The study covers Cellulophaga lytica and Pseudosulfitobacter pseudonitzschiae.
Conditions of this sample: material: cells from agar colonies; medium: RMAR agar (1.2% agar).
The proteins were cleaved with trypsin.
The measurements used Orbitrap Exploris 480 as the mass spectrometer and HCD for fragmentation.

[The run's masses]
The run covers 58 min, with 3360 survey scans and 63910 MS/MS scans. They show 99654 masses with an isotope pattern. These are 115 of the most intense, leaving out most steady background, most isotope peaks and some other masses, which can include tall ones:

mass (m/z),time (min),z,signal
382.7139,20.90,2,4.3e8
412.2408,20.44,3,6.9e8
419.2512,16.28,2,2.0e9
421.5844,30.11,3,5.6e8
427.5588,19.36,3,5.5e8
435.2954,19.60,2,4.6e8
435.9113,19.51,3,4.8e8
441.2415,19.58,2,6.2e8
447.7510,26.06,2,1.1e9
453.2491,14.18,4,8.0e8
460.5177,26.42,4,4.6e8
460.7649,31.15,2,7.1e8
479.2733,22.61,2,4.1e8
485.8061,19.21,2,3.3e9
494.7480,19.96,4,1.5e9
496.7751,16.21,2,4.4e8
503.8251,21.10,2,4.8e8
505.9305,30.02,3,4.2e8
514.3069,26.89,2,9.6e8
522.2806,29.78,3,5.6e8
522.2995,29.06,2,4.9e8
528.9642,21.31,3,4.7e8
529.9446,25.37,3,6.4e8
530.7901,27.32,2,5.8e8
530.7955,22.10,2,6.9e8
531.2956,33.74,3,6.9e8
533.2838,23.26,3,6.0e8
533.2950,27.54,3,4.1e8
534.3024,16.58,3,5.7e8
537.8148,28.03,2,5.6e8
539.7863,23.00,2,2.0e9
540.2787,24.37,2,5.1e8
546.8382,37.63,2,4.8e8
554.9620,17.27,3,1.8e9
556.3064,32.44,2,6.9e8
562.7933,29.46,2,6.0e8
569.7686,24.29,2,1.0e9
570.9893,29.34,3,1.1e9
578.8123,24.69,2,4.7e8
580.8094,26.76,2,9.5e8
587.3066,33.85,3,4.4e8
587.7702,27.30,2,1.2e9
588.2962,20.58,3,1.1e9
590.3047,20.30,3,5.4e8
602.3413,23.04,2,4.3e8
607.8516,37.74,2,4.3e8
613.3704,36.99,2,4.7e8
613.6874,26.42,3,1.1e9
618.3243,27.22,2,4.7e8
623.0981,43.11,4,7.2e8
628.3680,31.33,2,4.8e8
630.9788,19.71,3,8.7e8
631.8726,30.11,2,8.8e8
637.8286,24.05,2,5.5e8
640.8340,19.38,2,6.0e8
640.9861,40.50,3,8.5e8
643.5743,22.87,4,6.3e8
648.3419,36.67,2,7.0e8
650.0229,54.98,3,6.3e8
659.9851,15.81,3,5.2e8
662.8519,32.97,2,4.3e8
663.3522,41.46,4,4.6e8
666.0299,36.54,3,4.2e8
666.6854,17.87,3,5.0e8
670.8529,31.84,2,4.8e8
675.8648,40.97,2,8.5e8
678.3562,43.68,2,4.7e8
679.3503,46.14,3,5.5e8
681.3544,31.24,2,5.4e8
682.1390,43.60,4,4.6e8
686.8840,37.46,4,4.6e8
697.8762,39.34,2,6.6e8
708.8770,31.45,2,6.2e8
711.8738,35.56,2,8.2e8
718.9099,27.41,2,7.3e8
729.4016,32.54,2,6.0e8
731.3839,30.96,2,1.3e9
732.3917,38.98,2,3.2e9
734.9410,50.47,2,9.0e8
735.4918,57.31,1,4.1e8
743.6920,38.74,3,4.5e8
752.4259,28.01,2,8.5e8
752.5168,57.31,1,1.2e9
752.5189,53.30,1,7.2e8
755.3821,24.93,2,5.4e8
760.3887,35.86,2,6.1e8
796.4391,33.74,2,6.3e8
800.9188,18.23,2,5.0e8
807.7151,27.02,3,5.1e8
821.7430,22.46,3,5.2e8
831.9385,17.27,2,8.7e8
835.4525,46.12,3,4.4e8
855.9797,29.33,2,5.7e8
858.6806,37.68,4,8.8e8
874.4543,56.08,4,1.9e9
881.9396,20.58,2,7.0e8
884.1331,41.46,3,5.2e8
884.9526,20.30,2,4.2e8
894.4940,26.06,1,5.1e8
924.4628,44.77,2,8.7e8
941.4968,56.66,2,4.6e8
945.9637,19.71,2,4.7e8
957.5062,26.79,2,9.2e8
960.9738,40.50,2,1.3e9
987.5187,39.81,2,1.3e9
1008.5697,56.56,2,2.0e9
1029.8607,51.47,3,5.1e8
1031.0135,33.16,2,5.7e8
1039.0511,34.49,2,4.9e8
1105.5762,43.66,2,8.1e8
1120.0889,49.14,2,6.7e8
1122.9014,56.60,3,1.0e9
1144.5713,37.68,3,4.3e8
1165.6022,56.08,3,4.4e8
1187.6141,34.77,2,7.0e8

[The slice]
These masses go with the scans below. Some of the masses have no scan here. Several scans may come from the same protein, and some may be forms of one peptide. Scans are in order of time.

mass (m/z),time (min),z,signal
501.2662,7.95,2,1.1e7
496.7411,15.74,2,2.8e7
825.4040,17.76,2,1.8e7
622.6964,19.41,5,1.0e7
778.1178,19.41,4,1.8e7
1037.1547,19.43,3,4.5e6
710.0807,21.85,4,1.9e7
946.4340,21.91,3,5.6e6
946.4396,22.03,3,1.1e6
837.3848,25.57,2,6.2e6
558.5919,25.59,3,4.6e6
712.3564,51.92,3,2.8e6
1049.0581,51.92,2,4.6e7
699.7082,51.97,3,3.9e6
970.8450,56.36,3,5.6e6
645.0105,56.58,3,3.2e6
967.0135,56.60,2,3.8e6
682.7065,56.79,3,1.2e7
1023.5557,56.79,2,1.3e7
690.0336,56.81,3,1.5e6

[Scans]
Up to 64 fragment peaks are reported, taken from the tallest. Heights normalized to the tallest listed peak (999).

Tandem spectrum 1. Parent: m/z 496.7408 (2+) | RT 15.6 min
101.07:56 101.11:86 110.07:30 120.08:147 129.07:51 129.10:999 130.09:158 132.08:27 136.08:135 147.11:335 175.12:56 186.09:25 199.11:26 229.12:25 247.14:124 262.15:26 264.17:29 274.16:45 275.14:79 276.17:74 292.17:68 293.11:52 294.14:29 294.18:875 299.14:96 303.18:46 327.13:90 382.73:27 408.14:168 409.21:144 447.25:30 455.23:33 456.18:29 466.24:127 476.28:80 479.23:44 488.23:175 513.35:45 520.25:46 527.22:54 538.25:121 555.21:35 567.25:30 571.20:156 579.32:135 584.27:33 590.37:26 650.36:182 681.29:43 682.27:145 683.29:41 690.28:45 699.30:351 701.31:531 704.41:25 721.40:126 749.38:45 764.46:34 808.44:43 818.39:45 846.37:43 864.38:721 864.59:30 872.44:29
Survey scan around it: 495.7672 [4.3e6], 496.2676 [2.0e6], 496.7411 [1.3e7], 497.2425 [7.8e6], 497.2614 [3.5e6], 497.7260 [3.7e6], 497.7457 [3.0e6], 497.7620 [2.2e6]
Match: KYYEDFK, almost certain
Protein: Peptidase M1 membrane alanine aminopeptidase (Celly_1304, F0RH91)
Matched peaks: 129.10 = y(1)-H2O, 294.18 = y(2), 864.38 = y(6), 701.31 = y(5), 699.30 = b(5), 147.11 = y(1), 488.23 = parent-NH3++, 408.14 = internal YED, 130.09 = y(1)-NH3, 571.20 = internal YYED, 120.08 = imm. F, 682.27 = b(5)-NH3, 409.21 = y(3), 136.08 = imm. Y, 538.25 = y(4), 299.14 = internal YY-CO, 327.13 = internal YY, 101.11 = a(1), 275.14 = b(2)-NH3, 276.17 = y(2)-H2O, 292.17 = b(2), 293.11 = internal YE, 520.25 = y(4)-H2O, 274.16 = b(2)-H2O, 681.29 = b(5)-H2O, 846.37 = b(6), 555.21 = internal YEDF, 584.27 = b(4), 455.23 = b(3), 567.25 = b(4)-NH3, 456.18 = internal YYE, 264.17 = a(2)
Probable second peptide in the scan: GAGSAALYGAR (2+, m/z 497.26): 129.07 = b(2), 175.12 = y(1), 186.09 = b(3), 303.18 = y(3), 466.24 = y(4), 579.32 = y(5), 650.36 = y(6), 721.40 = y(7)

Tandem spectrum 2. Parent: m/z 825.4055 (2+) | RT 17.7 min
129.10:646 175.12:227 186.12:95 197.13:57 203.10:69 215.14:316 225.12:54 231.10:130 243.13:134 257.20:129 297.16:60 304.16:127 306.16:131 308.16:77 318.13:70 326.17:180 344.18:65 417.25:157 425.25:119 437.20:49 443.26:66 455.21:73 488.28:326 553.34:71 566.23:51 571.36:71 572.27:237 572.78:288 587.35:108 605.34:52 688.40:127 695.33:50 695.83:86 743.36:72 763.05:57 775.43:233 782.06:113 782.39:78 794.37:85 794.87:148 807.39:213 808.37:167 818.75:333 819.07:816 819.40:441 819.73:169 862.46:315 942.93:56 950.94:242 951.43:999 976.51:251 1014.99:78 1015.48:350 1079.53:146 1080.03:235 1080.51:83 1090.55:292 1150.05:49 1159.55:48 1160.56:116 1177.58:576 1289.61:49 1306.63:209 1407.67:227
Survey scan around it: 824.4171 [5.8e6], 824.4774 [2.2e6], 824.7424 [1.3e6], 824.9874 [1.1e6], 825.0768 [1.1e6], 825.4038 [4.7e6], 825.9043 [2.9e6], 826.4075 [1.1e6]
Match: EITESNNSSTVALER, almost certain
Protein: Peptidase M1 membrane alanine aminopeptidase (Celly_1304, F0RH91)
Matched peaks: 1177.58 = y(11), 488.28 = y(4), 215.14 = a(2), 862.46 = y(8), 1090.55 = y(10), 976.51 = y(9), 775.43 = y(7), 175.12 = y(1), 1407.67 = y(13), 1306.63 = y(12), 326.17 = b(3)-H2O, 417.25 = y(3), 243.13 = b(2), 304.16 = y(2), 688.40 = y(6), 1160.56 = y(11)-NH3, 587.35 = y(5), 695.83 = y(13)-NH3++, 455.21 = b(4)-H2O, 318.13 = internal TES, 344.18 = b(3), 225.12 = b(2)-H2O, 695.33 = y(13)-H2O++

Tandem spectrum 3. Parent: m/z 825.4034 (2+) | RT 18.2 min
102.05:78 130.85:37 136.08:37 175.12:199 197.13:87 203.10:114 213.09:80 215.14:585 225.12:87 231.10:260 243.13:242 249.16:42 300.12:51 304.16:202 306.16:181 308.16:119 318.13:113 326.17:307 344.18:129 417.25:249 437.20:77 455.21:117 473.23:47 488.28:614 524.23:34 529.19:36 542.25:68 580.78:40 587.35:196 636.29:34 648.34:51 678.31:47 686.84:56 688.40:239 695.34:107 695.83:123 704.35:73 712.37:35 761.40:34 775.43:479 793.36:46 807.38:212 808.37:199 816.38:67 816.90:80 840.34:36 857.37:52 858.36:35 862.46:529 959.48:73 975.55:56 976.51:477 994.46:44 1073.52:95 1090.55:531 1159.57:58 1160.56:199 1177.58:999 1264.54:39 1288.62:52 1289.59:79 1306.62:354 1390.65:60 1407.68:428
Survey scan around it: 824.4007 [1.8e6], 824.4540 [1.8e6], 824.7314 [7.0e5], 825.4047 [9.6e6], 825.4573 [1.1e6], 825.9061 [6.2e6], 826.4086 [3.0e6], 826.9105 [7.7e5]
Same precursor as scan 2 and at about the same time. The peaks in common include that scan's y(6), y(7), y(8), y(9), y(10), y(11), y(12) and y(13).
Match: EITESNNSSTVALER, almost certain
Protein: Peptidase M1 membrane alanine aminopeptidase (Celly_1304, F0RH91)
Matched peaks: 1177.58 = y(11), 488.28 = y(4), 215.14 = a(2), 1090.55 = y(10), 862.46 = y(8), 775.43 = y(7), 976.51 = y(9), 1407.68 = y(13), 1306.62 = y(12), 326.17 = b(3)-H2O, 231.10 = internal TE, 417.25 = y(3), 243.13 = b(2), 688.40 = y(6), 304.16 = y(2), 175.12 = y(1), 1160.56 = y(11)-NH3, 587.35 = y(5), 344.18 = b(3), 695.83 = y(13)-NH3++, 455.21 = b(4)-H2O, 203.10 = internal TE-CO, 318.13 = internal TES, 695.34 = y(13)-H2O++, 1073.52 = y(10)-NH3, 225.12 = b(2)-H2O, 213.09 = internal TE-H2O, 816.90 = parent-NH3++, 1289.59 = y(12)-NH3, 102.05 = a(1), 704.35 = y(13)++, 959.48 = y(9)-NH3, 542.25 = b(5)-H2O, 1390.65 = y(13)-NH3, 1159.57 = y(11)-H2O, 1288.62 = y(12)-H2O, 857.37 = b(8)-H2O, 300.12 = internal TES-H2O, 473.23 = b(4), 580.78 = y(11)-NH3++

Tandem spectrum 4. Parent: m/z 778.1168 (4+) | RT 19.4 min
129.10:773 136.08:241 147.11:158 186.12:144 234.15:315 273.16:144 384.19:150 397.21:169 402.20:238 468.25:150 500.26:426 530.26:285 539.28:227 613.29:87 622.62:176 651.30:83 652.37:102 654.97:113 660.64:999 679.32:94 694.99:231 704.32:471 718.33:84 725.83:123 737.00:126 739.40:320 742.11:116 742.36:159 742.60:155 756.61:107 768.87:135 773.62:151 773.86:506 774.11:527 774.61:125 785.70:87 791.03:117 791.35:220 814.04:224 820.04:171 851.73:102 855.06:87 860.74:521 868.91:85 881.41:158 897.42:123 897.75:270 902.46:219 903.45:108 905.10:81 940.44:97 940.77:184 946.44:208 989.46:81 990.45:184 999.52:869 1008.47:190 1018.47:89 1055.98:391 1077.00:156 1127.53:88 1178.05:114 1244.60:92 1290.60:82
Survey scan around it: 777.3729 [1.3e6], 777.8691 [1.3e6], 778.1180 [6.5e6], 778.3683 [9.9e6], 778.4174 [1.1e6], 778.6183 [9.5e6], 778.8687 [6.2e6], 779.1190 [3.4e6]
Match: SGKEQPQTTHADRYHENMPYSIAAYSK, almost certain
Protein: Peptidase M1 membrane alanine aminopeptidase (Celly_1304, F0RH91)
Matched peaks: 660.64 = b(17)+++, 999.52 = y(9), 129.10 = y(1)-H2O, 774.11 = parent-NH3++++ isotope, 860.74 = y(22)+++, 773.86 = parent-NH3++++, 704.32 = b(18)+++, 500.26 = y(9)++, 1055.98 = b(18)++, 739.40 = y(7), 234.15 = y(2), 530.26 = b(5), 136.08 = imm. Y, 402.20 = b(4), 539.28 = y(5), 902.46 = y(8), 946.44 = y(24)+++, 1008.47 = y(17)++, 990.45 = b(17)++, 622.62 = b(16)+++, 820.04 = b(21)+++, 397.21 = y(3), 147.11 = y(1), 881.41 = b(23)+++, 1077.00 = y(18)++, 773.62 = parent-H2O++++, 384.19 = b(4)-H2O, 468.25 = y(4), 273.16 = b(3), 186.12 = internal GK, 791.03 = b(20)+++, 1178.05 = y(20)++, 652.37 = y(6), 940.44 = b(9)-NH3, 1244.60 = y(11), 1127.53 = y(19)++, 785.70 = y(20)+++, 868.91 = b(15)++, 718.33 = y(18)+++, 1290.60 = y(22)++, 905.10 = b(24)+++

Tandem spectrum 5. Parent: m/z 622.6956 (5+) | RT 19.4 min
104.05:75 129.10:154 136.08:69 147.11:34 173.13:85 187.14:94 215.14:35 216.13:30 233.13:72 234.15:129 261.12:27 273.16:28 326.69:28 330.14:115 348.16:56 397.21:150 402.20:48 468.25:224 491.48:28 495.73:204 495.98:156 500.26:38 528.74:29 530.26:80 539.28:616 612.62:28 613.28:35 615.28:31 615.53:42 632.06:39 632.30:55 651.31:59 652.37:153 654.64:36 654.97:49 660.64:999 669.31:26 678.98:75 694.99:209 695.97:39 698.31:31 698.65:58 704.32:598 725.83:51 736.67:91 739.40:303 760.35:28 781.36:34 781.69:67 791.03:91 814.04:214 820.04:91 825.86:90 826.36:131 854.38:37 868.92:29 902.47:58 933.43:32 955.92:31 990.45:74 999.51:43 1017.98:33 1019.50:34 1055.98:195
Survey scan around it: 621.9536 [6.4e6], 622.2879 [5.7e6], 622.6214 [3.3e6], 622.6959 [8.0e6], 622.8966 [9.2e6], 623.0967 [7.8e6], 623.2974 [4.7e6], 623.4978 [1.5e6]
Same neutral mass as scan 4, at another charge and at about the same time. Shared peaks include that scan's y(3), y(4), y(5), y(6), y(7), y(8), y(9) and y(9)++.
Match: SGKEQPQTTHADRYHENMPYSIAAYSK, almost certain
Protein: Peptidase M1 membrane alanine aminopeptidase (Celly_1304, F0RH91)
Matched peaks: 660.64 = b(17)+++, 539.28 = y(5), 704.32 = b(18)+++, 739.40 = y(7), 468.25 = y(4), 1055.98 = b(18)++, 129.10 = y(1)-H2O, 652.37 = y(6), 397.21 = y(3), 234.15 = y(2), 330.14 = internal PYS-H2O, 736.67 = b(19)+++, 791.03 = b(20)+++, 820.04 = b(21)+++, 530.26 = b(5), 104.05 = imm. M, 990.45 = b(17)++, 233.13 = internal PY-CO, 136.08 = imm. Y, 902.47 = y(8), 348.16 = internal PYS, 402.20 = b(4), 999.51 = y(9), 500.26 = y(9)++, 147.11 = y(1), 933.43 = b(16)++, 216.13 = y(2)-H2O, 326.69 = y(6)++, 273.16 = b(3), 261.12 = internal PY

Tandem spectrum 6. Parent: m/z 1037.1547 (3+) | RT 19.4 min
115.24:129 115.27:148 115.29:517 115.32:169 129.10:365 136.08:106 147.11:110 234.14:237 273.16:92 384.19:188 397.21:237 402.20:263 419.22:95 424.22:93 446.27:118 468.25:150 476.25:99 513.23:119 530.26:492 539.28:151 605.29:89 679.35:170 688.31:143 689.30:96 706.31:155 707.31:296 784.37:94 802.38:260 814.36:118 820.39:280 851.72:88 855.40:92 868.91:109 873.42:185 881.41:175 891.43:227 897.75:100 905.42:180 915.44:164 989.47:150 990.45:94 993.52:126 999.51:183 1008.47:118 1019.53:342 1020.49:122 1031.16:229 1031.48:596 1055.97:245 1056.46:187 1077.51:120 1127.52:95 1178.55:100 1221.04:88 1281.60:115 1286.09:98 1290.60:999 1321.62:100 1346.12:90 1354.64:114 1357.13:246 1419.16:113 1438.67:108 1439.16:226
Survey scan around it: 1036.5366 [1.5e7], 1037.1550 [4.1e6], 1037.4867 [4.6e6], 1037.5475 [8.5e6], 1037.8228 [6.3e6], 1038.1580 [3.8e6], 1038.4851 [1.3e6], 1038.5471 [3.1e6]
Same neutral mass as scan 5, in a different charge state and at about the same time. Shared peaks include that scan's b(17)++, b(18)++, y(1), y(2), y(3), y(4), y(5) and y(9).
Match: SGKEQPQTTHADRYHENMPYSIAAYSK, almost certain
Protein: Peptidase M1 membrane alanine aminopeptidase (Celly_1304, F0RH91)
Matched peaks: 1290.60 = y(22)++, 1031.48 = parent-NH3+++, 530.26 = b(5), 129.10 = y(1)-H2O, 402.20 = b(4), 1357.13 = b(24)++, 1055.97 = b(18)++, 397.21 = y(3), 234.14 = y(2), 1031.16 = parent-H2O+++, 1439.16 = b(25)++ isotope, 384.19 = b(4)-H2O, 999.51 = y(9), 915.44 = y(15)++, 539.28 = y(5), 468.25 = y(4), 1077.51 = b(10)-NH3, 513.23 = b(5)-NH3, 1008.47 = y(17)++, 1281.60 = y(22)-H2O++, 1354.64 = y(23)++, 1419.16 = y(24)++, 147.11 = y(1), 868.91 = b(15)++, 1438.67 = b(25)++, 136.08 = imm. Y, 1321.62 = b(23)++, 1286.09 = b(22)++, 1127.52 = y(19)++, 990.45 = b(17)++, 273.16 = b(3), 1346.12 = y(23)-NH3++, 1221.04 = b(21)-NH3++

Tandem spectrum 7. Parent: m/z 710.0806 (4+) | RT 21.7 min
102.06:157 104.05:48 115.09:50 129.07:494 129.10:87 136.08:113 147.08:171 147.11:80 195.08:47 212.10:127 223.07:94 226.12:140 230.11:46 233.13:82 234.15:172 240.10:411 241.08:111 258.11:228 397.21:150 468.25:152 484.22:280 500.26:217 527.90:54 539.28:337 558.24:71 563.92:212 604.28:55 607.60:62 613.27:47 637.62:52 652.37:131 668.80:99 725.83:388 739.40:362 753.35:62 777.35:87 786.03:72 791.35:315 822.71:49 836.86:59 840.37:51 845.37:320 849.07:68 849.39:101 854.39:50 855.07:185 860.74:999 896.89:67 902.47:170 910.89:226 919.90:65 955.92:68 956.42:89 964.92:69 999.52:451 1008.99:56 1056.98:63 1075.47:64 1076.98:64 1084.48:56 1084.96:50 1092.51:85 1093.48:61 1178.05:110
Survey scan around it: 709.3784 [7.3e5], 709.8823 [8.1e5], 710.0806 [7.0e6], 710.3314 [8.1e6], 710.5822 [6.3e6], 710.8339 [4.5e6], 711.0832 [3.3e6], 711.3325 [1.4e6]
Relative to scan 4, this peptide measures about 272.14 Da lighter. The peaks in common include scan 4's y(5), y(6), y(7), y(8), y(9), y(9)++, y(20)++ and y(22)+++. Moved by the same mass, divided by the ion's charge: that scan's b(5) to 258.11 (b(2) here), b(18)++ to 919.90 (b(15)++ here).
Match: EQPQTTHADRYHENMPYSIAAYSK, almost certain
Protein: Peptidase M1 membrane alanine aminopeptidase (Celly_1304, F0RH91)
Matched peaks: 860.74 = y(22)+++, 999.52 = y(9), 240.10 = b(2)-H2O, 739.40 = y(7), 539.28 = y(5), 845.37 = b(14)-H2O++, 258.11 = b(2), 910.89 = b(15)-H2O++, 500.26 = y(9)++, 234.15 = y(2), 902.47 = y(8), 102.06 = a(1), 468.25 = y(4), 397.21 = y(3), 226.12 = internal QP, 652.37 = y(6), 136.08 = imm. Y, 241.08 = b(2)-NH3, 1178.05 = y(20)++, 129.10 = y(1)-H2O, 147.11 = y(1), 919.90 = b(15)++, 1093.48 = b(18)++, 1084.48 = b(18)-H2O++, 1084.96 = b(18)-NH3++, 104.05 = imm. M, 230.11 = a(2)

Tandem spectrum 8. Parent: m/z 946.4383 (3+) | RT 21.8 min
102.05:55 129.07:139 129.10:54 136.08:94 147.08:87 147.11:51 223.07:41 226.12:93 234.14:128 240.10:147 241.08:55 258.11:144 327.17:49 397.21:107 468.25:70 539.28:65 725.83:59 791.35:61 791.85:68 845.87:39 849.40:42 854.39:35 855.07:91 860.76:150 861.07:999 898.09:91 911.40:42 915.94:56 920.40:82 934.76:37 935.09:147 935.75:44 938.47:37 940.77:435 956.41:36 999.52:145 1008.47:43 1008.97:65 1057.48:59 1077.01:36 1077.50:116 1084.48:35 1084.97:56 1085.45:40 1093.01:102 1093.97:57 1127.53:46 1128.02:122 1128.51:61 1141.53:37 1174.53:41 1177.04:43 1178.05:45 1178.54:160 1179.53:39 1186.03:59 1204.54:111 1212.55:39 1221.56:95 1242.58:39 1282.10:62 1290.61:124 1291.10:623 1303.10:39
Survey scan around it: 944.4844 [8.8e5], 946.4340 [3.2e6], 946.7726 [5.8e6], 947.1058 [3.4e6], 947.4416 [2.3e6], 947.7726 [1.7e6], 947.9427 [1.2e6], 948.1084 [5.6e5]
The same neutral mass as scan 7, at another charge and at about the same time. Shared peaks include scan 7's b(2), y(1), y(2), y(3), y(4), y(5), y(9) and y(20)++.
Match: EQPQTTHADRYHENMPYSIAAYSK, almost certain
Protein: Peptidase M1 membrane alanine aminopeptidase (Celly_1304, F0RH91)
Matched peaks: 940.77 = parent-NH3+++, 240.10 = b(2)-H2O, 999.52 = y(9), 258.11 = b(2), 234.14 = y(2), 1290.61 = y(22)++, 397.21 = y(3), 136.08 = imm. Y, 468.25 = y(4), 1008.97 = y(17)++ isotope, 539.28 = y(5), 1282.10 = y(22)-NH3++, 1084.97 = b(18)-NH3++, 102.05 = a(1), 241.08 = b(2)-NH3, 129.10 = y(1)-H2O, 147.11 = y(1), 327.17 = a(3), 1127.53 = y(19)++, 1178.05 = y(20)++, 1008.47 = y(17)++, 1177.04 = b(20)-NH3++, 845.87 = b(14)-NH3++, 1212.55 = b(21)-NH3++, 1077.01 = y(18)++, 1084.48 = b(18)-H2O++, 854.39 = b(14)++

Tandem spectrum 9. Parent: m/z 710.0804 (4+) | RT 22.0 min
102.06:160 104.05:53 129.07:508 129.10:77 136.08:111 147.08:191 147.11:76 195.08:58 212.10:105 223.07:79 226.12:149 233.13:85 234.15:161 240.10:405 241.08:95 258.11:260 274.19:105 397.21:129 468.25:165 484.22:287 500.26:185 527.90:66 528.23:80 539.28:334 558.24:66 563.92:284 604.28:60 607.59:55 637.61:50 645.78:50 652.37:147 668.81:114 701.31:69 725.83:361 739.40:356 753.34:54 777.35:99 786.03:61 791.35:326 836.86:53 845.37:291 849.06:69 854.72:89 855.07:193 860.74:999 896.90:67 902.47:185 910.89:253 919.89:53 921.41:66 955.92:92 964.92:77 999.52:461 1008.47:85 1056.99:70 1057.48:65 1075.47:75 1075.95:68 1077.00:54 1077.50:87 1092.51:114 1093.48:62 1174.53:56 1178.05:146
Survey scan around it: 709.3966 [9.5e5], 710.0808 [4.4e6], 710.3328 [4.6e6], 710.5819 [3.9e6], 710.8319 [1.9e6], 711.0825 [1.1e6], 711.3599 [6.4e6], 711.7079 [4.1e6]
Same neutral mass as scan 8, in a different charge state and at about the same time. Recurring here: that scan's y(2), y(3), y(4), y(5), y(9), y(17)++, y(18)++ and y(20)++.
Match: EQPQTTHADRYHENMPYSIAAYSK, almost certain
Protein: Peptidase M1 membrane alanine aminopeptidase (Celly_1304, F0RH91)
Matched peaks: 860.74 = y(22)+++, 999.52 = y(9), 240.10 = b(2)-H2O, 739.40 = y(7), 539.28 = y(5), 845.37 = b(14)-H2O++, 258.11 = b(2), 910.89 = b(15)-H2O++, 902.47 = y(8), 500.26 = y(9)++, 468.25 = y(4), 234.15 = y(2), 102.06 = a(1), 226.12 = internal QP, 652.37 = y(6), 1178.05 = y(20)++, 397.21 = y(3), 136.08 = imm. Y, 241.08 = b(2)-NH3, 1077.50 = y(18)++ isotope, 1008.47 = y(17)++, 129.10 = y(1)-H2O, 147.11 = y(1), 1093.48 = b(18)++, 1077.00 = y(18)++, 919.89 = b(15)++, 104.05 = imm. M

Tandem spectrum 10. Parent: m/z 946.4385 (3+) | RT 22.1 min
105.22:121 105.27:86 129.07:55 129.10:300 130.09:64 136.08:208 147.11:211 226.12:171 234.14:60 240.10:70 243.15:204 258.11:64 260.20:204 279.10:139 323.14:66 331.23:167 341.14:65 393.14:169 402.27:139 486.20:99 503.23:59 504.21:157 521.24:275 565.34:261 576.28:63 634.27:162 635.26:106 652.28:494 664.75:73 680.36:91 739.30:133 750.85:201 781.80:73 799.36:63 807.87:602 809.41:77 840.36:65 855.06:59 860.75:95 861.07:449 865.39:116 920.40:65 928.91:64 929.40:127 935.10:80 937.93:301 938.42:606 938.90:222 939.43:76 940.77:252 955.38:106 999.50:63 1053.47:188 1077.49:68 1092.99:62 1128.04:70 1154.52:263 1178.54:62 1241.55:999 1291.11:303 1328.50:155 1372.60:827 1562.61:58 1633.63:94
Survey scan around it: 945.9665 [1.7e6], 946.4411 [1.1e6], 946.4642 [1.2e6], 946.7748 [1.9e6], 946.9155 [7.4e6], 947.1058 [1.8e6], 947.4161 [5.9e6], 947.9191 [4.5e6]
The same neutral mass as scan 7, in a different charge state and at about the same time. The peaks in common include scan 7's b(2), y(1), y(2) and y(9).
Match: EQPQTTHADRYHENMPYSIAAYSK, about even
Protein: Peptidase M1 membrane alanine aminopeptidase (Celly_1304, F0RH91), if the peptide is right
Matched peaks: 129.10 = y(1)-H2O, 940.77 = parent-NH3+++, 147.11 = y(1), 136.08 = imm. Y, 240.10 = b(2)-H2O, 130.09 = y(1)-NH3, 258.11 = b(2), 999.50 = y(9), 234.14 = y(2)

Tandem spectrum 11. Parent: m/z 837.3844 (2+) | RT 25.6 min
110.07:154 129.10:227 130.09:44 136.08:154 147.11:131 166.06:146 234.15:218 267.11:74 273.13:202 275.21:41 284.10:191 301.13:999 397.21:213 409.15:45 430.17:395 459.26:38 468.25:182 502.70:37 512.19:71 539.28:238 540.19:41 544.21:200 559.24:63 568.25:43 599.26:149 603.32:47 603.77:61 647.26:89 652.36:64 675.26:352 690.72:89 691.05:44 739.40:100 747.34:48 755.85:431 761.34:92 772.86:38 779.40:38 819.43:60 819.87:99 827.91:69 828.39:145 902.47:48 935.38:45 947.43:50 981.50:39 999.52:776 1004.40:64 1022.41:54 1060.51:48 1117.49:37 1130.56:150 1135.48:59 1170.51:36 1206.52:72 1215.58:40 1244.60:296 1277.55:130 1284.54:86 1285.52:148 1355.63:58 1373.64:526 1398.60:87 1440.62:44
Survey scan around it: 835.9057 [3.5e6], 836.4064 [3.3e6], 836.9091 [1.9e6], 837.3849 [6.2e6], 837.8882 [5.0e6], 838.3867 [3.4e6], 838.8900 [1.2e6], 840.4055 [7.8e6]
Compared with scan 9, the neutral mass is about 1163.54 Da lighter. Shared peaks include scan 9's y(2), y(3), y(4), y(5), y(6), y(7), y(8) and y(9).
Match: YHENMPYSIAAYSK, almost certain
Protein: Peptidase M1 membrane alanine aminopeptidase (Celly_1304, F0RH91)
Matched peaks: 301.13 = b(2), 999.52 = y(9), 1373.64 = y(12), 755.85 = y(13)++, 430.17 = b(3), 675.26 = b(5), 1244.60 = y(11), 539.28 = y(5), 129.10 = y(1)-H2O, 234.15 = y(2), 397.21 = y(3), 273.13 = a(2), 544.21 = b(4), 468.25 = y(4), 110.07 = imm. H, 136.08 = imm. Y, 1130.56 = y(10), 828.39 = parent-H2O++, 147.11 = y(1), 1277.55 = b(11), 739.40 = y(7), 647.26 = a(5), 267.11 = internal HE, 1206.52 = b(10), 512.19 = internal HENM, 652.36 = y(6), 1004.40 = b(8)-H2O, 559.24 = b(9)-H2O++, 603.77 = b(10)++, 1135.48 = b(9), 1355.63 = y(12)-H2O, 1022.41 = b(8), 747.34 = y(13)-NH3++, 902.47 = y(8), 603.32 = internal PYSIAA, 935.38 = b(7), 1440.62 = b(12), 130.09 = y(1)-NH3, 568.25 = b(9)++, 981.50 = y(9)-H2O, 502.70 = b(8)-H2O++, 1117.49 = b(9)-H2O

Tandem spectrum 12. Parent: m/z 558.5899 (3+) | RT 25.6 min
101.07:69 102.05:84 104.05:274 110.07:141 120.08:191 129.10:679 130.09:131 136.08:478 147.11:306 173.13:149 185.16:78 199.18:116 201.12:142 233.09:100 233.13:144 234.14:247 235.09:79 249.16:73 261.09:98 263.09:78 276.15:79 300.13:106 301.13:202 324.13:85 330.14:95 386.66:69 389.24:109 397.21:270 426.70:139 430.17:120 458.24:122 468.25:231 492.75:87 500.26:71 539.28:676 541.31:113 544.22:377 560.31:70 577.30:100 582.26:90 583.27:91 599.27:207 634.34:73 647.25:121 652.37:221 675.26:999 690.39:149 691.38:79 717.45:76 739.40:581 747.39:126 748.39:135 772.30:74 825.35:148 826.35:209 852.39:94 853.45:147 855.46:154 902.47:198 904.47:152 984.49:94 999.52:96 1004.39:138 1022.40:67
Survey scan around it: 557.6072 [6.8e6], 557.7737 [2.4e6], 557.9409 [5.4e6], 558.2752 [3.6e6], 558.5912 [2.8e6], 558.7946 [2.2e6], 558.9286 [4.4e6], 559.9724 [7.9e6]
The same neutral mass as scan 11, at another charge and at about the same time. Shared peaks include that scan's y(2), y(3), y(4), y(5), y(6), y(7), y(8) and y(9).
Match: YHENMPYSIAAYSK, highly likely
Protein: Peptidase M1 membrane alanine aminopeptidase (Celly_1304, F0RH91)
Matched peaks: 675.26 = b(5), 129.10 = y(1)-H2O, 539.28 = y(5), 739.40 = y(7), 136.08 = imm. Y, 544.22 = b(4), 147.11 = y(1), 104.05 = imm. M, 397.21 = y(3), 234.14 = y(2), 468.25 = y(4), 652.37 = y(6), 301.13 = b(2), 902.47 = y(8), 173.13 = internal SI-CO, 201.12 = internal SI, 110.07 = imm. H, 1004.39 = b(8)-H2O, 130.09 = y(1)-NH3, 430.17 = b(3), 999.52 = y(9), 102.05 = imm. E, 772.30 = b(6), 500.26 = y(9)++, 386.66 = b(6)++, 1022.40 = b(8)

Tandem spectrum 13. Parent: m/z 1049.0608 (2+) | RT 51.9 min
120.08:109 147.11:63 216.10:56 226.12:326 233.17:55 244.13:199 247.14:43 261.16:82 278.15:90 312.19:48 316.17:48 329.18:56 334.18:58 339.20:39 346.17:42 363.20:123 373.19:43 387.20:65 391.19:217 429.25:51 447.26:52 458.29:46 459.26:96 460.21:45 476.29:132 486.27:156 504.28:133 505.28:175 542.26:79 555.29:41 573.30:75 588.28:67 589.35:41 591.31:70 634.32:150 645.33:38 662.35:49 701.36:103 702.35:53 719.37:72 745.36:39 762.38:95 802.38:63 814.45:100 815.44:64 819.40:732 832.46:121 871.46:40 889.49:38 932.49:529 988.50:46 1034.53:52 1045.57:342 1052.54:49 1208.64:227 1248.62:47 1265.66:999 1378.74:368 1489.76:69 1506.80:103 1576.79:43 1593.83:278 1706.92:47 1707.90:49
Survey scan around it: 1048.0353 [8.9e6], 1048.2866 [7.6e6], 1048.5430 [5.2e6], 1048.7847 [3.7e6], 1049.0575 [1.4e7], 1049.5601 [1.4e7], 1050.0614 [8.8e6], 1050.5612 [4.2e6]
Match: GSVFLSQLGYIIGQENLMK, almost certain
Protein: Peptidase M1 membrane alanine aminopeptidase (Celly_1304, F0RH91)
Matched peaks: 1265.66 = y(11), 819.40 = y(7), 932.49 = y(8), 1378.74 = y(12), 1045.57 = y(9), 226.12 = b(3)-H2O, 1593.83 = y(14), 1208.64 = y(10), 391.19 = b(4), 244.13 = b(3), 505.28 = y(4), 486.27 = b(5)-H2O, 634.32 = y(5), 504.28 = b(5), 363.20 = a(4), 832.46 = b(8), 120.08 = imm. F, 1506.80 = y(13), 701.36 = b(7)-H2O, 814.45 = b(8)-H2O, 762.38 = y(6), 278.15 = y(2), 261.16 = internal FL, 573.30 = b(6)-H2O, 719.37 = b(7), 591.31 = b(6), 1489.76 = y(13)-NH3, 815.44 = b(8)-NH3, 147.11 = y(1), 802.38 = y(7)-NH3, 334.18 = internal SVF, 216.10 = internal SQ, 329.18 = internal LSQ, 233.17 = internal FL-CO, 702.35 = b(7)-NH3, 447.26 = internal SVFL, 1034.53 = b(10)-H2O, 1052.54 = b(10), 316.17 = internal SVF-H2O, 1706.92 = y(15), 1248.62 = y(11)-NH3, 247.14 = internal VF, 373.19 = b(4)-H2O, 1576.79 = y(14)-NH3, 871.46 = b(9)-H2O, 745.36 = y(6)-NH3, 889.49 = b(9)

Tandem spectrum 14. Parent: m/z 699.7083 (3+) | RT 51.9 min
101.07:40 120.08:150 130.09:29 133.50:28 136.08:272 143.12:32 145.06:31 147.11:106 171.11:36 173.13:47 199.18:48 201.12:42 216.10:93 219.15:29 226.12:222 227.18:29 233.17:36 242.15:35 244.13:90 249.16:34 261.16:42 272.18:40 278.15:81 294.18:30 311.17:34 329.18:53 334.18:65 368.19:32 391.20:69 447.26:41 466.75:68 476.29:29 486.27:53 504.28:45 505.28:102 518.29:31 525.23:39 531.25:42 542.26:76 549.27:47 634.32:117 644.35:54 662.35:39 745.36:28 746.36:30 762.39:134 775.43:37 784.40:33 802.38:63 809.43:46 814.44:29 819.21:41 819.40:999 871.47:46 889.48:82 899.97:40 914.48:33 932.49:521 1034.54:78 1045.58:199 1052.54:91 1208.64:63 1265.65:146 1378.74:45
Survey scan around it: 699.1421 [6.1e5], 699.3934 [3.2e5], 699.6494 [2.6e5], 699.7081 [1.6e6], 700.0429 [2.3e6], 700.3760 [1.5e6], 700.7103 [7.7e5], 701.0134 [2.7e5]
The same neutral mass as scan 13, in a different charge state and at about the same time. Shared peaks include scan 13's y(5), y(6), y(7), y(8), y(9), y(10), y(11) and y(12).
Match: GSVFLSQLGYIIGQENLMK, almost certain
Protein: Peptidase M1 membrane alanine aminopeptidase (Celly_1304, F0RH91)
Matched peaks: 819.40 = y(7), 932.49 = y(8), 136.08 = imm. Y, 226.12 = b(3)-H2O, 1045.58 = y(9), 120.08 = imm. F, 1265.65 = y(11), 762.39 = y(6), 634.32 = y(5), 147.11 = y(1), 505.28 = y(4), 216.10 = internal SQ, 1052.54 = b(10), 244.13 = b(3), 889.48 = b(9), 278.15 = y(2), 1034.54 = b(10)-H2O, 391.20 = b(4), 466.75 = y(8)++, 334.18 = internal SVF, 1208.64 = y(10), 802.38 = y(7)-NH3, 329.18 = internal LSQ, 486.27 = b(5)-H2O, 199.18 = internal II-CO, 173.13 = internal LS-CO, 871.47 = b(9)-H2O, 504.28 = b(5), 1378.74 = y(12), 261.16 = internal FL, 201.12 = internal LS, 447.26 = internal SVFL, 101.07 = imm. Q, 233.17 = internal FL-CO, 171.11 = internal LG, 242.15 = internal QL, 311.17 = internal LSQ-H2O, 914.48 = y(8)-H2O, 143.12 = internal LG-CO, 145.06 = b(2), 227.18 = internal II, 814.44 = b(8)-H2O, 130.09 = y(1)-NH3, 476.29 = a(5), 745.36 = y(6)-NH3

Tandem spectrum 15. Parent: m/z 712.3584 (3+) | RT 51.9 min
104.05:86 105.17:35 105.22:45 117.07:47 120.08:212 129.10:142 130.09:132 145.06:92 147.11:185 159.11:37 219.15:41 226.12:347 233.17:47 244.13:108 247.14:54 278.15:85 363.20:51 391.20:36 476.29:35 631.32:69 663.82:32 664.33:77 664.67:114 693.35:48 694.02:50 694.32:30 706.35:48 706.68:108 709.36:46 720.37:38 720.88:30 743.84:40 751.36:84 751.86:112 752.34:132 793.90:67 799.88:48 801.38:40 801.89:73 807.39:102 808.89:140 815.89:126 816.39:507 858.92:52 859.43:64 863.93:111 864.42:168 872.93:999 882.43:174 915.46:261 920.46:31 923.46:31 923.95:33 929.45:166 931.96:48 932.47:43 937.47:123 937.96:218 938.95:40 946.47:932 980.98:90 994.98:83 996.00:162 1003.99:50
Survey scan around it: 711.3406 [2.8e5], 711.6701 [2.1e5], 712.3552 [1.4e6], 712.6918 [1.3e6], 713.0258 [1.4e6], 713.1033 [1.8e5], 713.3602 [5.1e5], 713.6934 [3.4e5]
Match: GSVFLSQLGYIIGQENLMK with a calcium ion in place of two protons (+37.947 Da); the site is not settled, less likely
Protein: Peptidase M1 membrane alanine aminopeptidase (Celly_1304, F0RH91), if the peptide is right
Matched peaks: 872.93 = y(15)++, 946.47 = y(16)++, 816.39 = y(14)++, 226.12 = b(3)-H2O, 937.96 = y(16)-NH3++, 120.08 = imm. F, 147.11 = y(1), 864.42 = y(15)-NH3++, 996.00 = y(17)++, 129.10 = y(1)-H2O, 130.09 = y(1)-NH3, 937.47 = y(16)-H2O++, 664.67 = y(17)+++ isotope, 863.93 = y(15)-H2O++, 706.68 = parent-NH3+++, 244.13 = b(3), 807.39 = y(14)-H2O++, 145.06 = b(2), 104.05 = imm. M, 278.15 = y(2), 664.33 = y(17)+++, 631.32 = y(16)+++, 247.14 = internal VF, 363.20 = a(4), 693.35 = y(18)+++, 706.35 = parent-H2O+++, 117.07 = a(2), 219.15 = internal VF-CO, 391.20 = b(4)

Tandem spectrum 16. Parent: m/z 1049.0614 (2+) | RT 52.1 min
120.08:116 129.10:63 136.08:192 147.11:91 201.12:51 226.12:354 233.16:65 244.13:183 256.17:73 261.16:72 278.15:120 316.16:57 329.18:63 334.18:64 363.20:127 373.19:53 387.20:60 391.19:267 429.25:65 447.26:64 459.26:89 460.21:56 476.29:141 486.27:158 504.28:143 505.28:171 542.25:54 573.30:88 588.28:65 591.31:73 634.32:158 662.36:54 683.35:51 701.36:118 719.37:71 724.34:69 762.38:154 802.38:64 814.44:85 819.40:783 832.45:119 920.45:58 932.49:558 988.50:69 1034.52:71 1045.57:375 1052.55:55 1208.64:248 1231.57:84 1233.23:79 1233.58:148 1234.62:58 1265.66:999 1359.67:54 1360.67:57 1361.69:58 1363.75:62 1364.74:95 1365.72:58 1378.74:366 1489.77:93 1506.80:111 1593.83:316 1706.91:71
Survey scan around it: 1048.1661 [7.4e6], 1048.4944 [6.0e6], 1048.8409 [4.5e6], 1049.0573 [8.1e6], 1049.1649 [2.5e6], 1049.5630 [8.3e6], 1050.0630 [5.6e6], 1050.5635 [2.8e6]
Same precursor as scan 13 and at about the same time. Recurring here: that scan's y(7), y(8), y(9), y(10), y(11), y(12), y(13) and y(14).
Match: GSVFLSQLGYIIGQENLMK, almost certain
Protein: Peptidase M1 membrane alanine aminopeptidase (Celly_1304, F0RH91)
Matched peaks: 1265.66 = y(11), 819.40 = y(7), 932.49 = y(8), 1045.57 = y(9), 1378.74 = y(12), 226.12 = b(3)-H2O, 1593.83 = y(14), 391.19 = b(4), 1208.64 = y(10), 136.08 = imm. Y, 244.13 = b(3), 505.28 = y(4), 486.27 = b(5)-H2O, 634.32 = y(5), 762.38 = y(6), 504.28 = b(5), 363.20 = a(4), 278.15 = y(2), 832.45 = b(8), 701.36 = b(7)-H2O, 120.08 = imm. F, 1506.80 = y(13), 1489.77 = y(13)-NH3, 147.11 = y(1), 573.30 = b(6)-H2O, 814.44 = b(8)-H2O, 591.31 = b(6), 261.16 = internal FL, 719.37 = b(7), 233.16 = internal FL-CO, 802.38 = y(7)-NH3, 334.18 = internal SVF, 129.10 = y(1)-H2O, 329.18 = internal LSQ, 316.16 = internal SVF-H2O, 1052.55 = b(10), 373.19 = b(4)-H2O, 201.12 = internal LS

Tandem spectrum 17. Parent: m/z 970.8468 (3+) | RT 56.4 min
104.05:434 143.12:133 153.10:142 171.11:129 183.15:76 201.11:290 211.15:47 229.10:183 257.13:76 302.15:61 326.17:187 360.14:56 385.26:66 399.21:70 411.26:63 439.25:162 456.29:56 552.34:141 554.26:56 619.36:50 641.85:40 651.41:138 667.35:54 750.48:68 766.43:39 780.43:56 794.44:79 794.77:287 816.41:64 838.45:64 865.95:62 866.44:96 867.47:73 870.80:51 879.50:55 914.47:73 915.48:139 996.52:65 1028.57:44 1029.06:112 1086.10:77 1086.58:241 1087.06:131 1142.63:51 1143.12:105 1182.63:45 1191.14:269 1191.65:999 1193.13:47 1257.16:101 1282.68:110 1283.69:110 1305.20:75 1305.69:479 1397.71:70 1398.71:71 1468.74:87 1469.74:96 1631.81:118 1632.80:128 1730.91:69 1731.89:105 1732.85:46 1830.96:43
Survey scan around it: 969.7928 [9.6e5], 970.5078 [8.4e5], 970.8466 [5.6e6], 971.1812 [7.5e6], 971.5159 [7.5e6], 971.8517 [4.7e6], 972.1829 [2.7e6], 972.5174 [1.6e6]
Match: GLMPMPLDILVVYADGTKETFYAPLR, almost certain
Protein: Peptidase M1 membrane alanine aminopeptidase (Celly_1304, F0RH91)
Matched peaks: 104.05 = imm. M, 1191.14 = y(21)++, 326.17 = internal PLD, 439.25 = internal PLDI, 153.10 = b(2)-H2O, 552.34 = internal PLDIL, 915.48 = y(16)++, 651.41 = internal PLDILV, 143.12 = a(2), 171.11 = b(2), 1632.80 = y(14) isotope, 1631.81 = y(14), 1283.69 = y(11) isotope, 1282.68 = y(11), 1469.74 = y(13) isotope, 1468.74 = y(13), 1305.20 = y(23)++, 867.47 = y(7), 1398.71 = y(12) isotope, 1397.71 = y(12), 399.21 = b(4), 385.26 = y(3), 996.52 = y(8), 816.41 = y(14)++, 865.95 = y(15)++, 302.15 = b(3), 456.29 = y(4), 360.14 = internal MPM, 667.35 = internal PMPLDI, 1142.63 = y(20)++, 619.36 = y(5), 1182.63 = y(21)-NH3++, 1028.57 = y(18)++, 641.85 = y(11)++, 766.43 = y(6)

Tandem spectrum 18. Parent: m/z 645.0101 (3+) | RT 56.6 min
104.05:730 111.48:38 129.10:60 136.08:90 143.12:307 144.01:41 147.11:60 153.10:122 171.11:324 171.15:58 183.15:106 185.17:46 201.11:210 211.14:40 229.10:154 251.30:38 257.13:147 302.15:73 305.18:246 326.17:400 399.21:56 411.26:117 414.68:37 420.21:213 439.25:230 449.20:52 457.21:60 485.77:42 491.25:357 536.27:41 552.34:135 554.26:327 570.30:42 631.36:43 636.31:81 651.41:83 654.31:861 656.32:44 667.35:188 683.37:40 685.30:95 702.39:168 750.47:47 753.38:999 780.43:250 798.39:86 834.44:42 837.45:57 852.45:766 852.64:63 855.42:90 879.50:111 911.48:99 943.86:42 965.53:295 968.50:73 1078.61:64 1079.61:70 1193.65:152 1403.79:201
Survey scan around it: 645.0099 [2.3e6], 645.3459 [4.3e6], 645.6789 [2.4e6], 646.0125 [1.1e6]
Against scan 17, this peptide measures about 977.51 Da lighter. Recurring here: scan 17's b(2), b(3) and b(4). Shifted by that mass, divided by the ion's charge: that scan's y(12) to 420.21 (y(4) here), y(13) to 491.25 (y(5) here), y(14) to 654.31 (y(6) here), y(21)++ to 702.39 (y(13)++ here).
Match: GLMPMPLDILVVYADGTK, almost certain
Protein: Peptidase M1 membrane alanine aminopeptidase (Celly_1304, F0RH91)
Matched peaks: 753.38 = y(7), 654.31 = y(6), 852.45 = y(8), 104.05 = imm. M, 326.17 = internal PLD, 491.25 = y(5), 554.26 = internal PMPLD, 171.11 = b(2), 143.12 = a(2), 965.53 = y(9), 305.18 = y(3), 439.25 = internal PLDI, 420.21 = y(4), 201.11 = internal MP-CO, 1403.79 = y(13), 667.35 = internal PMPLDI, 702.39 = y(13)++, 229.10 = internal MP, 1193.65 = y(11), 552.34 = internal PLDIL, 153.10 = b(2)-H2O, 183.15 = internal PL-CO, 855.42 = b(8), 136.08 = imm. Y, 651.41 = internal PLDILV, 636.31 = y(6)-H2O, 302.15 = b(3), 968.50 = b(9), 1079.61 = y(10) isotope, 1078.61 = y(10), 457.21 = internal MPLD, 147.11 = y(1), 129.10 = y(1)-H2O, 399.21 = b(4), 449.20 = internal VYAD, 834.44 = y(8)-H2O, 211.14 = internal PL

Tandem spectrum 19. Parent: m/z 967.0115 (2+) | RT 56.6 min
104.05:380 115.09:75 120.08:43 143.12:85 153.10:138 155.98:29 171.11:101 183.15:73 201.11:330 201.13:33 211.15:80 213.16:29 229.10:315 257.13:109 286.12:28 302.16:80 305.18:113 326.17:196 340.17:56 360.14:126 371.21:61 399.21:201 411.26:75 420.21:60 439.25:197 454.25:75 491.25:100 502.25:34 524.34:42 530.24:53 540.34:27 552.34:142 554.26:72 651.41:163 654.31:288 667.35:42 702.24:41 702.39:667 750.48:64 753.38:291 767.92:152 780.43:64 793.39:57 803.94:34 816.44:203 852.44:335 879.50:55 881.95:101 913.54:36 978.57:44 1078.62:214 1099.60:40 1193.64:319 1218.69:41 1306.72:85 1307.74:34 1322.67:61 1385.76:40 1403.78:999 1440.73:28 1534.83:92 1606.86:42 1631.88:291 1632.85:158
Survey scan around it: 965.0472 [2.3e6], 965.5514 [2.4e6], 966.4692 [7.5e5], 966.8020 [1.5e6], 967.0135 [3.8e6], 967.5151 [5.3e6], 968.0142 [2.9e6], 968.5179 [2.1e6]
Same neutral mass as scan 18, in a different charge state and at about the same time. Shared peaks include scan 18's y(5), y(6), y(7), y(8), y(10), y(11), y(13) and y(13)++.
Match: GLMPMPLDILVVYADGTK, almost certain
Protein: Peptidase M1 membrane alanine aminopeptidase (Celly_1304, F0RH91)
Matched peaks: 1403.78 = y(13), 702.39 = y(13)++, 104.05 = imm. M, 852.44 = y(8), 201.11 = internal MP-CO, 1193.64 = y(11), 229.10 = internal MP, 753.38 = y(7), 1631.88 = y(15), 654.31 = y(6), 1078.62 = y(10), 816.44 = y(15)++, 399.21 = b(4), 439.25 = internal PLDI, 326.17 = internal PLD, 651.41 = internal PLDILV, 767.92 = y(14)++, 552.34 = internal PLDIL, 153.10 = b(2)-H2O, 360.14 = internal MPM, 305.18 = y(3), 171.11 = b(2), 881.95 = y(16)++, 491.25 = y(5), 1534.83 = y(14), 1306.72 = y(12), 143.12 = a(2), 211.15 = internal PL, 302.16 = b(3), 183.15 = internal PL-CO, 554.26 = internal PMPLD, 371.21 = a(4), 420.21 = y(4), 530.24 = b(5), 667.35 = internal PMPLDI, 1385.76 = y(13)-H2O, 502.25 = a(5), 213.16 = internal LV

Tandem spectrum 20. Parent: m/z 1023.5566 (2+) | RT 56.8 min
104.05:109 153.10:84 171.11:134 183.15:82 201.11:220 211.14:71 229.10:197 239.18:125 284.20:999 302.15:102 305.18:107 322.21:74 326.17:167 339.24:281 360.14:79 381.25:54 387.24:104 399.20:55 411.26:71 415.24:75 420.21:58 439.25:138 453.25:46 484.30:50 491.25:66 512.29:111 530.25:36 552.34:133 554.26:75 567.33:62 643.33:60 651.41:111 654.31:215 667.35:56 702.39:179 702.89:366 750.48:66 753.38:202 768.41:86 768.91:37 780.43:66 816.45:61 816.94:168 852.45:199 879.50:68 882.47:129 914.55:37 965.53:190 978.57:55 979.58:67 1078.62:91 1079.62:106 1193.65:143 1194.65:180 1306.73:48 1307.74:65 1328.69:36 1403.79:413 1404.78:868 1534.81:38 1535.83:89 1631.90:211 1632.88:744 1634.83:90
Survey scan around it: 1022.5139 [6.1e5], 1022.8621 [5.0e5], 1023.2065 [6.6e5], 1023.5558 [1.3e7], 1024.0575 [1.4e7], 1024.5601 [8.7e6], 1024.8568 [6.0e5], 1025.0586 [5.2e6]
Compared with scan 18, the neutral mass is about 113.09 Da heavier. The peaks in common include scan 18's y(6), y(7), y(8), y(9), y(10), y(11), y(13) and y(13)++. Moved by the same mass: scan 18's b(2) to 284.20 (b(3) here), b(3) to 415.24 (b(4) here), b(4) to 512.29 (b(5) here).
Match: IGLMPMPLDILVVYADGTK, almost certain
Protein: Peptidase M1 membrane alanine aminopeptidase (Celly_1304, F0RH91)
Matched peaks: 284.20 = b(3), 1403.79 = y(13), 201.11 = internal MP-CO, 654.31 = y(6), 753.38 = y(7), 852.45 = y(8), 229.10 = internal MP, 965.53 = y(9), 1194.65 = y(11) isotope, 702.39 = y(13)++, 326.17 = internal PLD, 1193.65 = y(11), 439.25 = internal PLDI, 171.11 = b(2), 552.34 = internal PLDIL, 512.29 = b(5), 651.41 = internal PLDILV, 104.05 = imm. M, 305.18 = y(3), 1079.62 = y(10) isotope, 387.24 = a(4), 302.15 = internal GLM, 1078.62 = y(10), 153.10 = b(2)-H2O, 183.15 = internal PL-CO, 360.14 = internal MPM, 415.24 = b(4), 554.26 = internal PMPLD, 211.14 = internal PL, 491.25 = y(5), 1307.74 = y(12) isotope, 816.45 = y(15)++, 643.33 = b(6), 420.21 = y(4), 667.35 = internal PMPLDI, 399.20 = internal GLMP, 484.30 = a(5), 1306.73 = y(12), 1534.81 = y(14)

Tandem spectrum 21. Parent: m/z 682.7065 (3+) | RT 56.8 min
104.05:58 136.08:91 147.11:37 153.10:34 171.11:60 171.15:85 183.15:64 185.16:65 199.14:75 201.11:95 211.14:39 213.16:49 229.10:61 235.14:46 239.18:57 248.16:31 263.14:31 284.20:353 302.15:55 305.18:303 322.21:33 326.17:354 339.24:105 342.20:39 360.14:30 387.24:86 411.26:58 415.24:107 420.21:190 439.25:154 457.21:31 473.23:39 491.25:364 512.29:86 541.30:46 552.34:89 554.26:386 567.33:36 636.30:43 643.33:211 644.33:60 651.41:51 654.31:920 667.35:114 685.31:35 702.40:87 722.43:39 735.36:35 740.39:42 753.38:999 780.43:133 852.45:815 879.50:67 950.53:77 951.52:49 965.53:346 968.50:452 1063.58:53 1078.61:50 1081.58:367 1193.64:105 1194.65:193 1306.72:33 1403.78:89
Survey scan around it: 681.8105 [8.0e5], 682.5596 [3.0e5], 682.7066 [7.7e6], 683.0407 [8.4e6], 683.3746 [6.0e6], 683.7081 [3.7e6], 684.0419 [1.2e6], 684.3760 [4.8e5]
Same neutral mass as scan 20, in a different charge state and at about the same time. The peaks in common include that scan's y(7), y(8), y(9), y(10), y(11), y(12), y(13) and y(13)++.
Match: IGLMPMPLDILVVYADGTK, almost certain
Protein: Peptidase M1 membrane alanine aminopeptidase (Celly_1304, F0RH91)
Matched peaks: 753.38 = y(7), 654.31 = y(6), 852.45 = y(8), 968.50 = b(9), 554.26 = internal PMPLD, 1081.58 = b(10), 491.25 = y(5), 326.17 = internal PLD, 284.20 = b(3), 965.53 = y(9), 305.18 = y(3), 643.33 = b(6), 420.21 = y(4), 667.35 = internal PMPLDI, 415.24 = b(4), 1193.64 = y(11), 136.08 = imm. Y, 1403.78 = y(13), 552.34 = internal PLDIL, 702.40 = y(13)++, 387.24 = a(4), 512.29 = b(5), 171.15 = internal VV-CO, 199.14 = internal VV, 185.16 = internal LV-CO, 183.15 = internal PL-CO, 171.11 = b(2), 104.05 = imm. M, 302.15 = internal GLM, 651.41 = internal PLDILV, 1078.61 = y(10), 213.16 = internal LV, 235.14 = internal VY-CO, 636.30 = y(6)-H2O, 473.23 = y(5)-H2O, 211.14 = internal PL, 147.11 = y(1), 735.36 = y(7)-H2O, 153.10 = b(2)-H2O, 1306.72 = y(12), 457.21 = internal MPLD, 263.14 = internal VY, 248.16 = y(2), 360.14 = internal MPM

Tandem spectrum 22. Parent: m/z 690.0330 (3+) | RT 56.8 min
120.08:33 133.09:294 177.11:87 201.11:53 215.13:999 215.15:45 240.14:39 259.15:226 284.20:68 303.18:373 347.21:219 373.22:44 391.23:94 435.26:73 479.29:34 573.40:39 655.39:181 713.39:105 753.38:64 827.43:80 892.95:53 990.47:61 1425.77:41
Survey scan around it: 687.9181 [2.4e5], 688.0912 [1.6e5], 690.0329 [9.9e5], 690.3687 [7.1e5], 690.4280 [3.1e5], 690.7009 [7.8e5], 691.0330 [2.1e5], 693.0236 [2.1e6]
Match: IGLMPMPLDILVVYADGTK plus a sodium ion in place of a proton (+21.982 Da), site not determined, about even
Protein: Peptidase M1 membrane alanine aminopeptidase (Celly_1304, F0RH91), if the peptide is right
Matched peaks: 713.39 = y(13)++, 827.43 = y(15)++, 284.20 = b(3), 753.38 = y(7), 990.47 = b(9), 892.95 = y(16)++, 1425.77 = y(13)

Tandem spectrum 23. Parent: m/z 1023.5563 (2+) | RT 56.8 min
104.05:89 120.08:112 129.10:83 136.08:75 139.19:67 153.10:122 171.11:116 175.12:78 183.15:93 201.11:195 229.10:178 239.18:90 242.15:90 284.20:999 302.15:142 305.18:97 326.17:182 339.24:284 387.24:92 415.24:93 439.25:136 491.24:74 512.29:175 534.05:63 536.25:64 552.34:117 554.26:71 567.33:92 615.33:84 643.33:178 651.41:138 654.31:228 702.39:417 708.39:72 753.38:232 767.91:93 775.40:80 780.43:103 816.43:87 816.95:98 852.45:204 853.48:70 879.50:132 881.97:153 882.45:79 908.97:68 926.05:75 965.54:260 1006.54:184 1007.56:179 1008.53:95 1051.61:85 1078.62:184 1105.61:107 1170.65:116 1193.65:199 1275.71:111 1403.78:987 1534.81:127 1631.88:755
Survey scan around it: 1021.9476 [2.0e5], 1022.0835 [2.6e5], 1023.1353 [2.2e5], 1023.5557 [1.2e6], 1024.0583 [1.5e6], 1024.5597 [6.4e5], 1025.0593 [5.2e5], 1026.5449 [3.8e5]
Same neutral mass as scan 21, at another charge and at about the same time. Shared peaks include scan 21's y(6), y(7), y(8), y(9), y(10), y(11), y(13) and y(13)++.
Match: IGLMPMPLDILVVYADGTK, almost certain
Protein: Peptidase M1 membrane alanine aminopeptidase (Celly_1304, F0RH91)
Matched peaks: 284.20 = b(3), 1403.78 = y(13), 1631.88 = y(15), 702.39 = y(13)++, 965.54 = y(9), 753.38 = y(7), 654.31 = y(6), 852.45 = y(8), 1193.65 = y(11), 201.11 = internal MP-CO, 1078.62 = y(10), 326.17 = internal PLD, 643.33 = b(6), 229.10 = internal MP, 512.29 = b(5), 881.97 = y(16)++, 302.15 = internal GLM, 651.41 = internal PLDILV, 1534.81 = y(14), 153.10 = b(2)-H2O, 552.34 = internal PLDIL, 171.11 = b(2), 1275.71 = b(12)-H2O, 305.18 = y(3), 415.24 = b(4), 767.91 = y(14)++, 387.24 = a(4), 104.05 = imm. M, 816.43 = y(15)++, 129.10 = y(1)-H2O, 136.08 = imm. Y, 491.24 = y(5), 554.26 = internal PMPLD, 853.48 = b(8)

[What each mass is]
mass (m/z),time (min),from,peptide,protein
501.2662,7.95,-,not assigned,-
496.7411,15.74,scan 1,KYYEDFK,Peptidase M1 membrane alanine aminopeptidase (F0RH91)
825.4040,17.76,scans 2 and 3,EITESNNSSTVALER,Peptidase M1 membrane alanine aminopeptidase (F0RH91)
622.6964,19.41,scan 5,SGKEQPQTTHADRYHENMPYSIAAYSK,Peptidase M1 membrane alanine aminopeptidase (F0RH91)
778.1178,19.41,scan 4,SGKEQPQTTHADRYHENMPYSIAAYSK,Peptidase M1 membrane alanine aminopeptidase (F0RH91)
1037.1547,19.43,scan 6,SGKEQPQTTHADRYHENMPYSIAAYSK,Peptidase M1 membrane alanine aminopeptidase (F0RH91)
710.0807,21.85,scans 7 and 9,EQPQTTHADRYHENMPYSIAAYSK,Peptidase M1 membrane alanine aminopeptidase (F0RH91)
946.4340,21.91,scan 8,EQPQTTHADRYHENMPYSIAAYSK,Peptidase M1 membrane alanine aminopeptidase (F0RH91)
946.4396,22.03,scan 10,EQPQTTHADRYHENMPYSIAAYSK (uncertain),"Peptidase M1 membrane alanine aminopeptidase (F0RH91), if the peptide is right"
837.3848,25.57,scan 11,YHENMPYSIAAYSK,Peptidase M1 membrane alanine aminopeptidase (F0RH91)
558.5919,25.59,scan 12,YHENMPYSIAAYSK,Peptidase M1 membrane alanine aminopeptidase (F0RH91)
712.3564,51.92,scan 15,"GSVFLSQLGYIIGQENLMK, carrying a calcium ion in place of two protons (+37.947 Da) at an undetermined site (only a guess)","Peptidase M1 membrane alanine aminopeptidase (F0RH91), if the peptide is right"
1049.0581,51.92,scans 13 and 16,GSVFLSQLGYIIGQENLMK,Peptidase M1 membrane alanine aminopeptidase (F0RH91)
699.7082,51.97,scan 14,GSVFLSQLGYIIGQENLMK,Peptidase M1 membrane alanine aminopeptidase (F0RH91)
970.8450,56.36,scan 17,GLMPMPLDILVVYADGTKETFYAPLR,Peptidase M1 membrane alanine aminopeptidase (F0RH91)
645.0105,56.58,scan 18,GLMPMPLDILVVYADGTK,Peptidase M1 membrane alanine aminopeptidase (F0RH91)
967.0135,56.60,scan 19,GLMPMPLDILVVYADGTK,Peptidase M1 membrane alanine aminopeptidase (F0RH91)
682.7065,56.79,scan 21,IGLMPMPLDILVVYADGTK,Peptidase M1 membrane alanine aminopeptidase (F0RH91)
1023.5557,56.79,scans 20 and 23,IGLMPMPLDILVVYADGTK,Peptidase M1 membrane alanine aminopeptidase (F0RH91)
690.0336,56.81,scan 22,"IGLMPMPLDILVVYADGTK and a sodium ion in place of a proton (+21.982 Da), position not fixed by the fragments (only a guess)","Peptidase M1 membrane alanine aminopeptidase (F0RH91), if the peptide is right"

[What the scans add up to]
- Scans 1, 2, 3, 4, 5, 6, 7, 8, 9, 11, 12, 13, 14, 16, 17, 18, 19, 20, 21 and 23: 9 peptides of Peptidase M1 membrane alanine aminopeptidase (Celly_1304, F0RH91). These scans cover residues 419-464, 468-474 and 515-556 of its 619 residues. Scans 10, 15 and 22 may belong here too.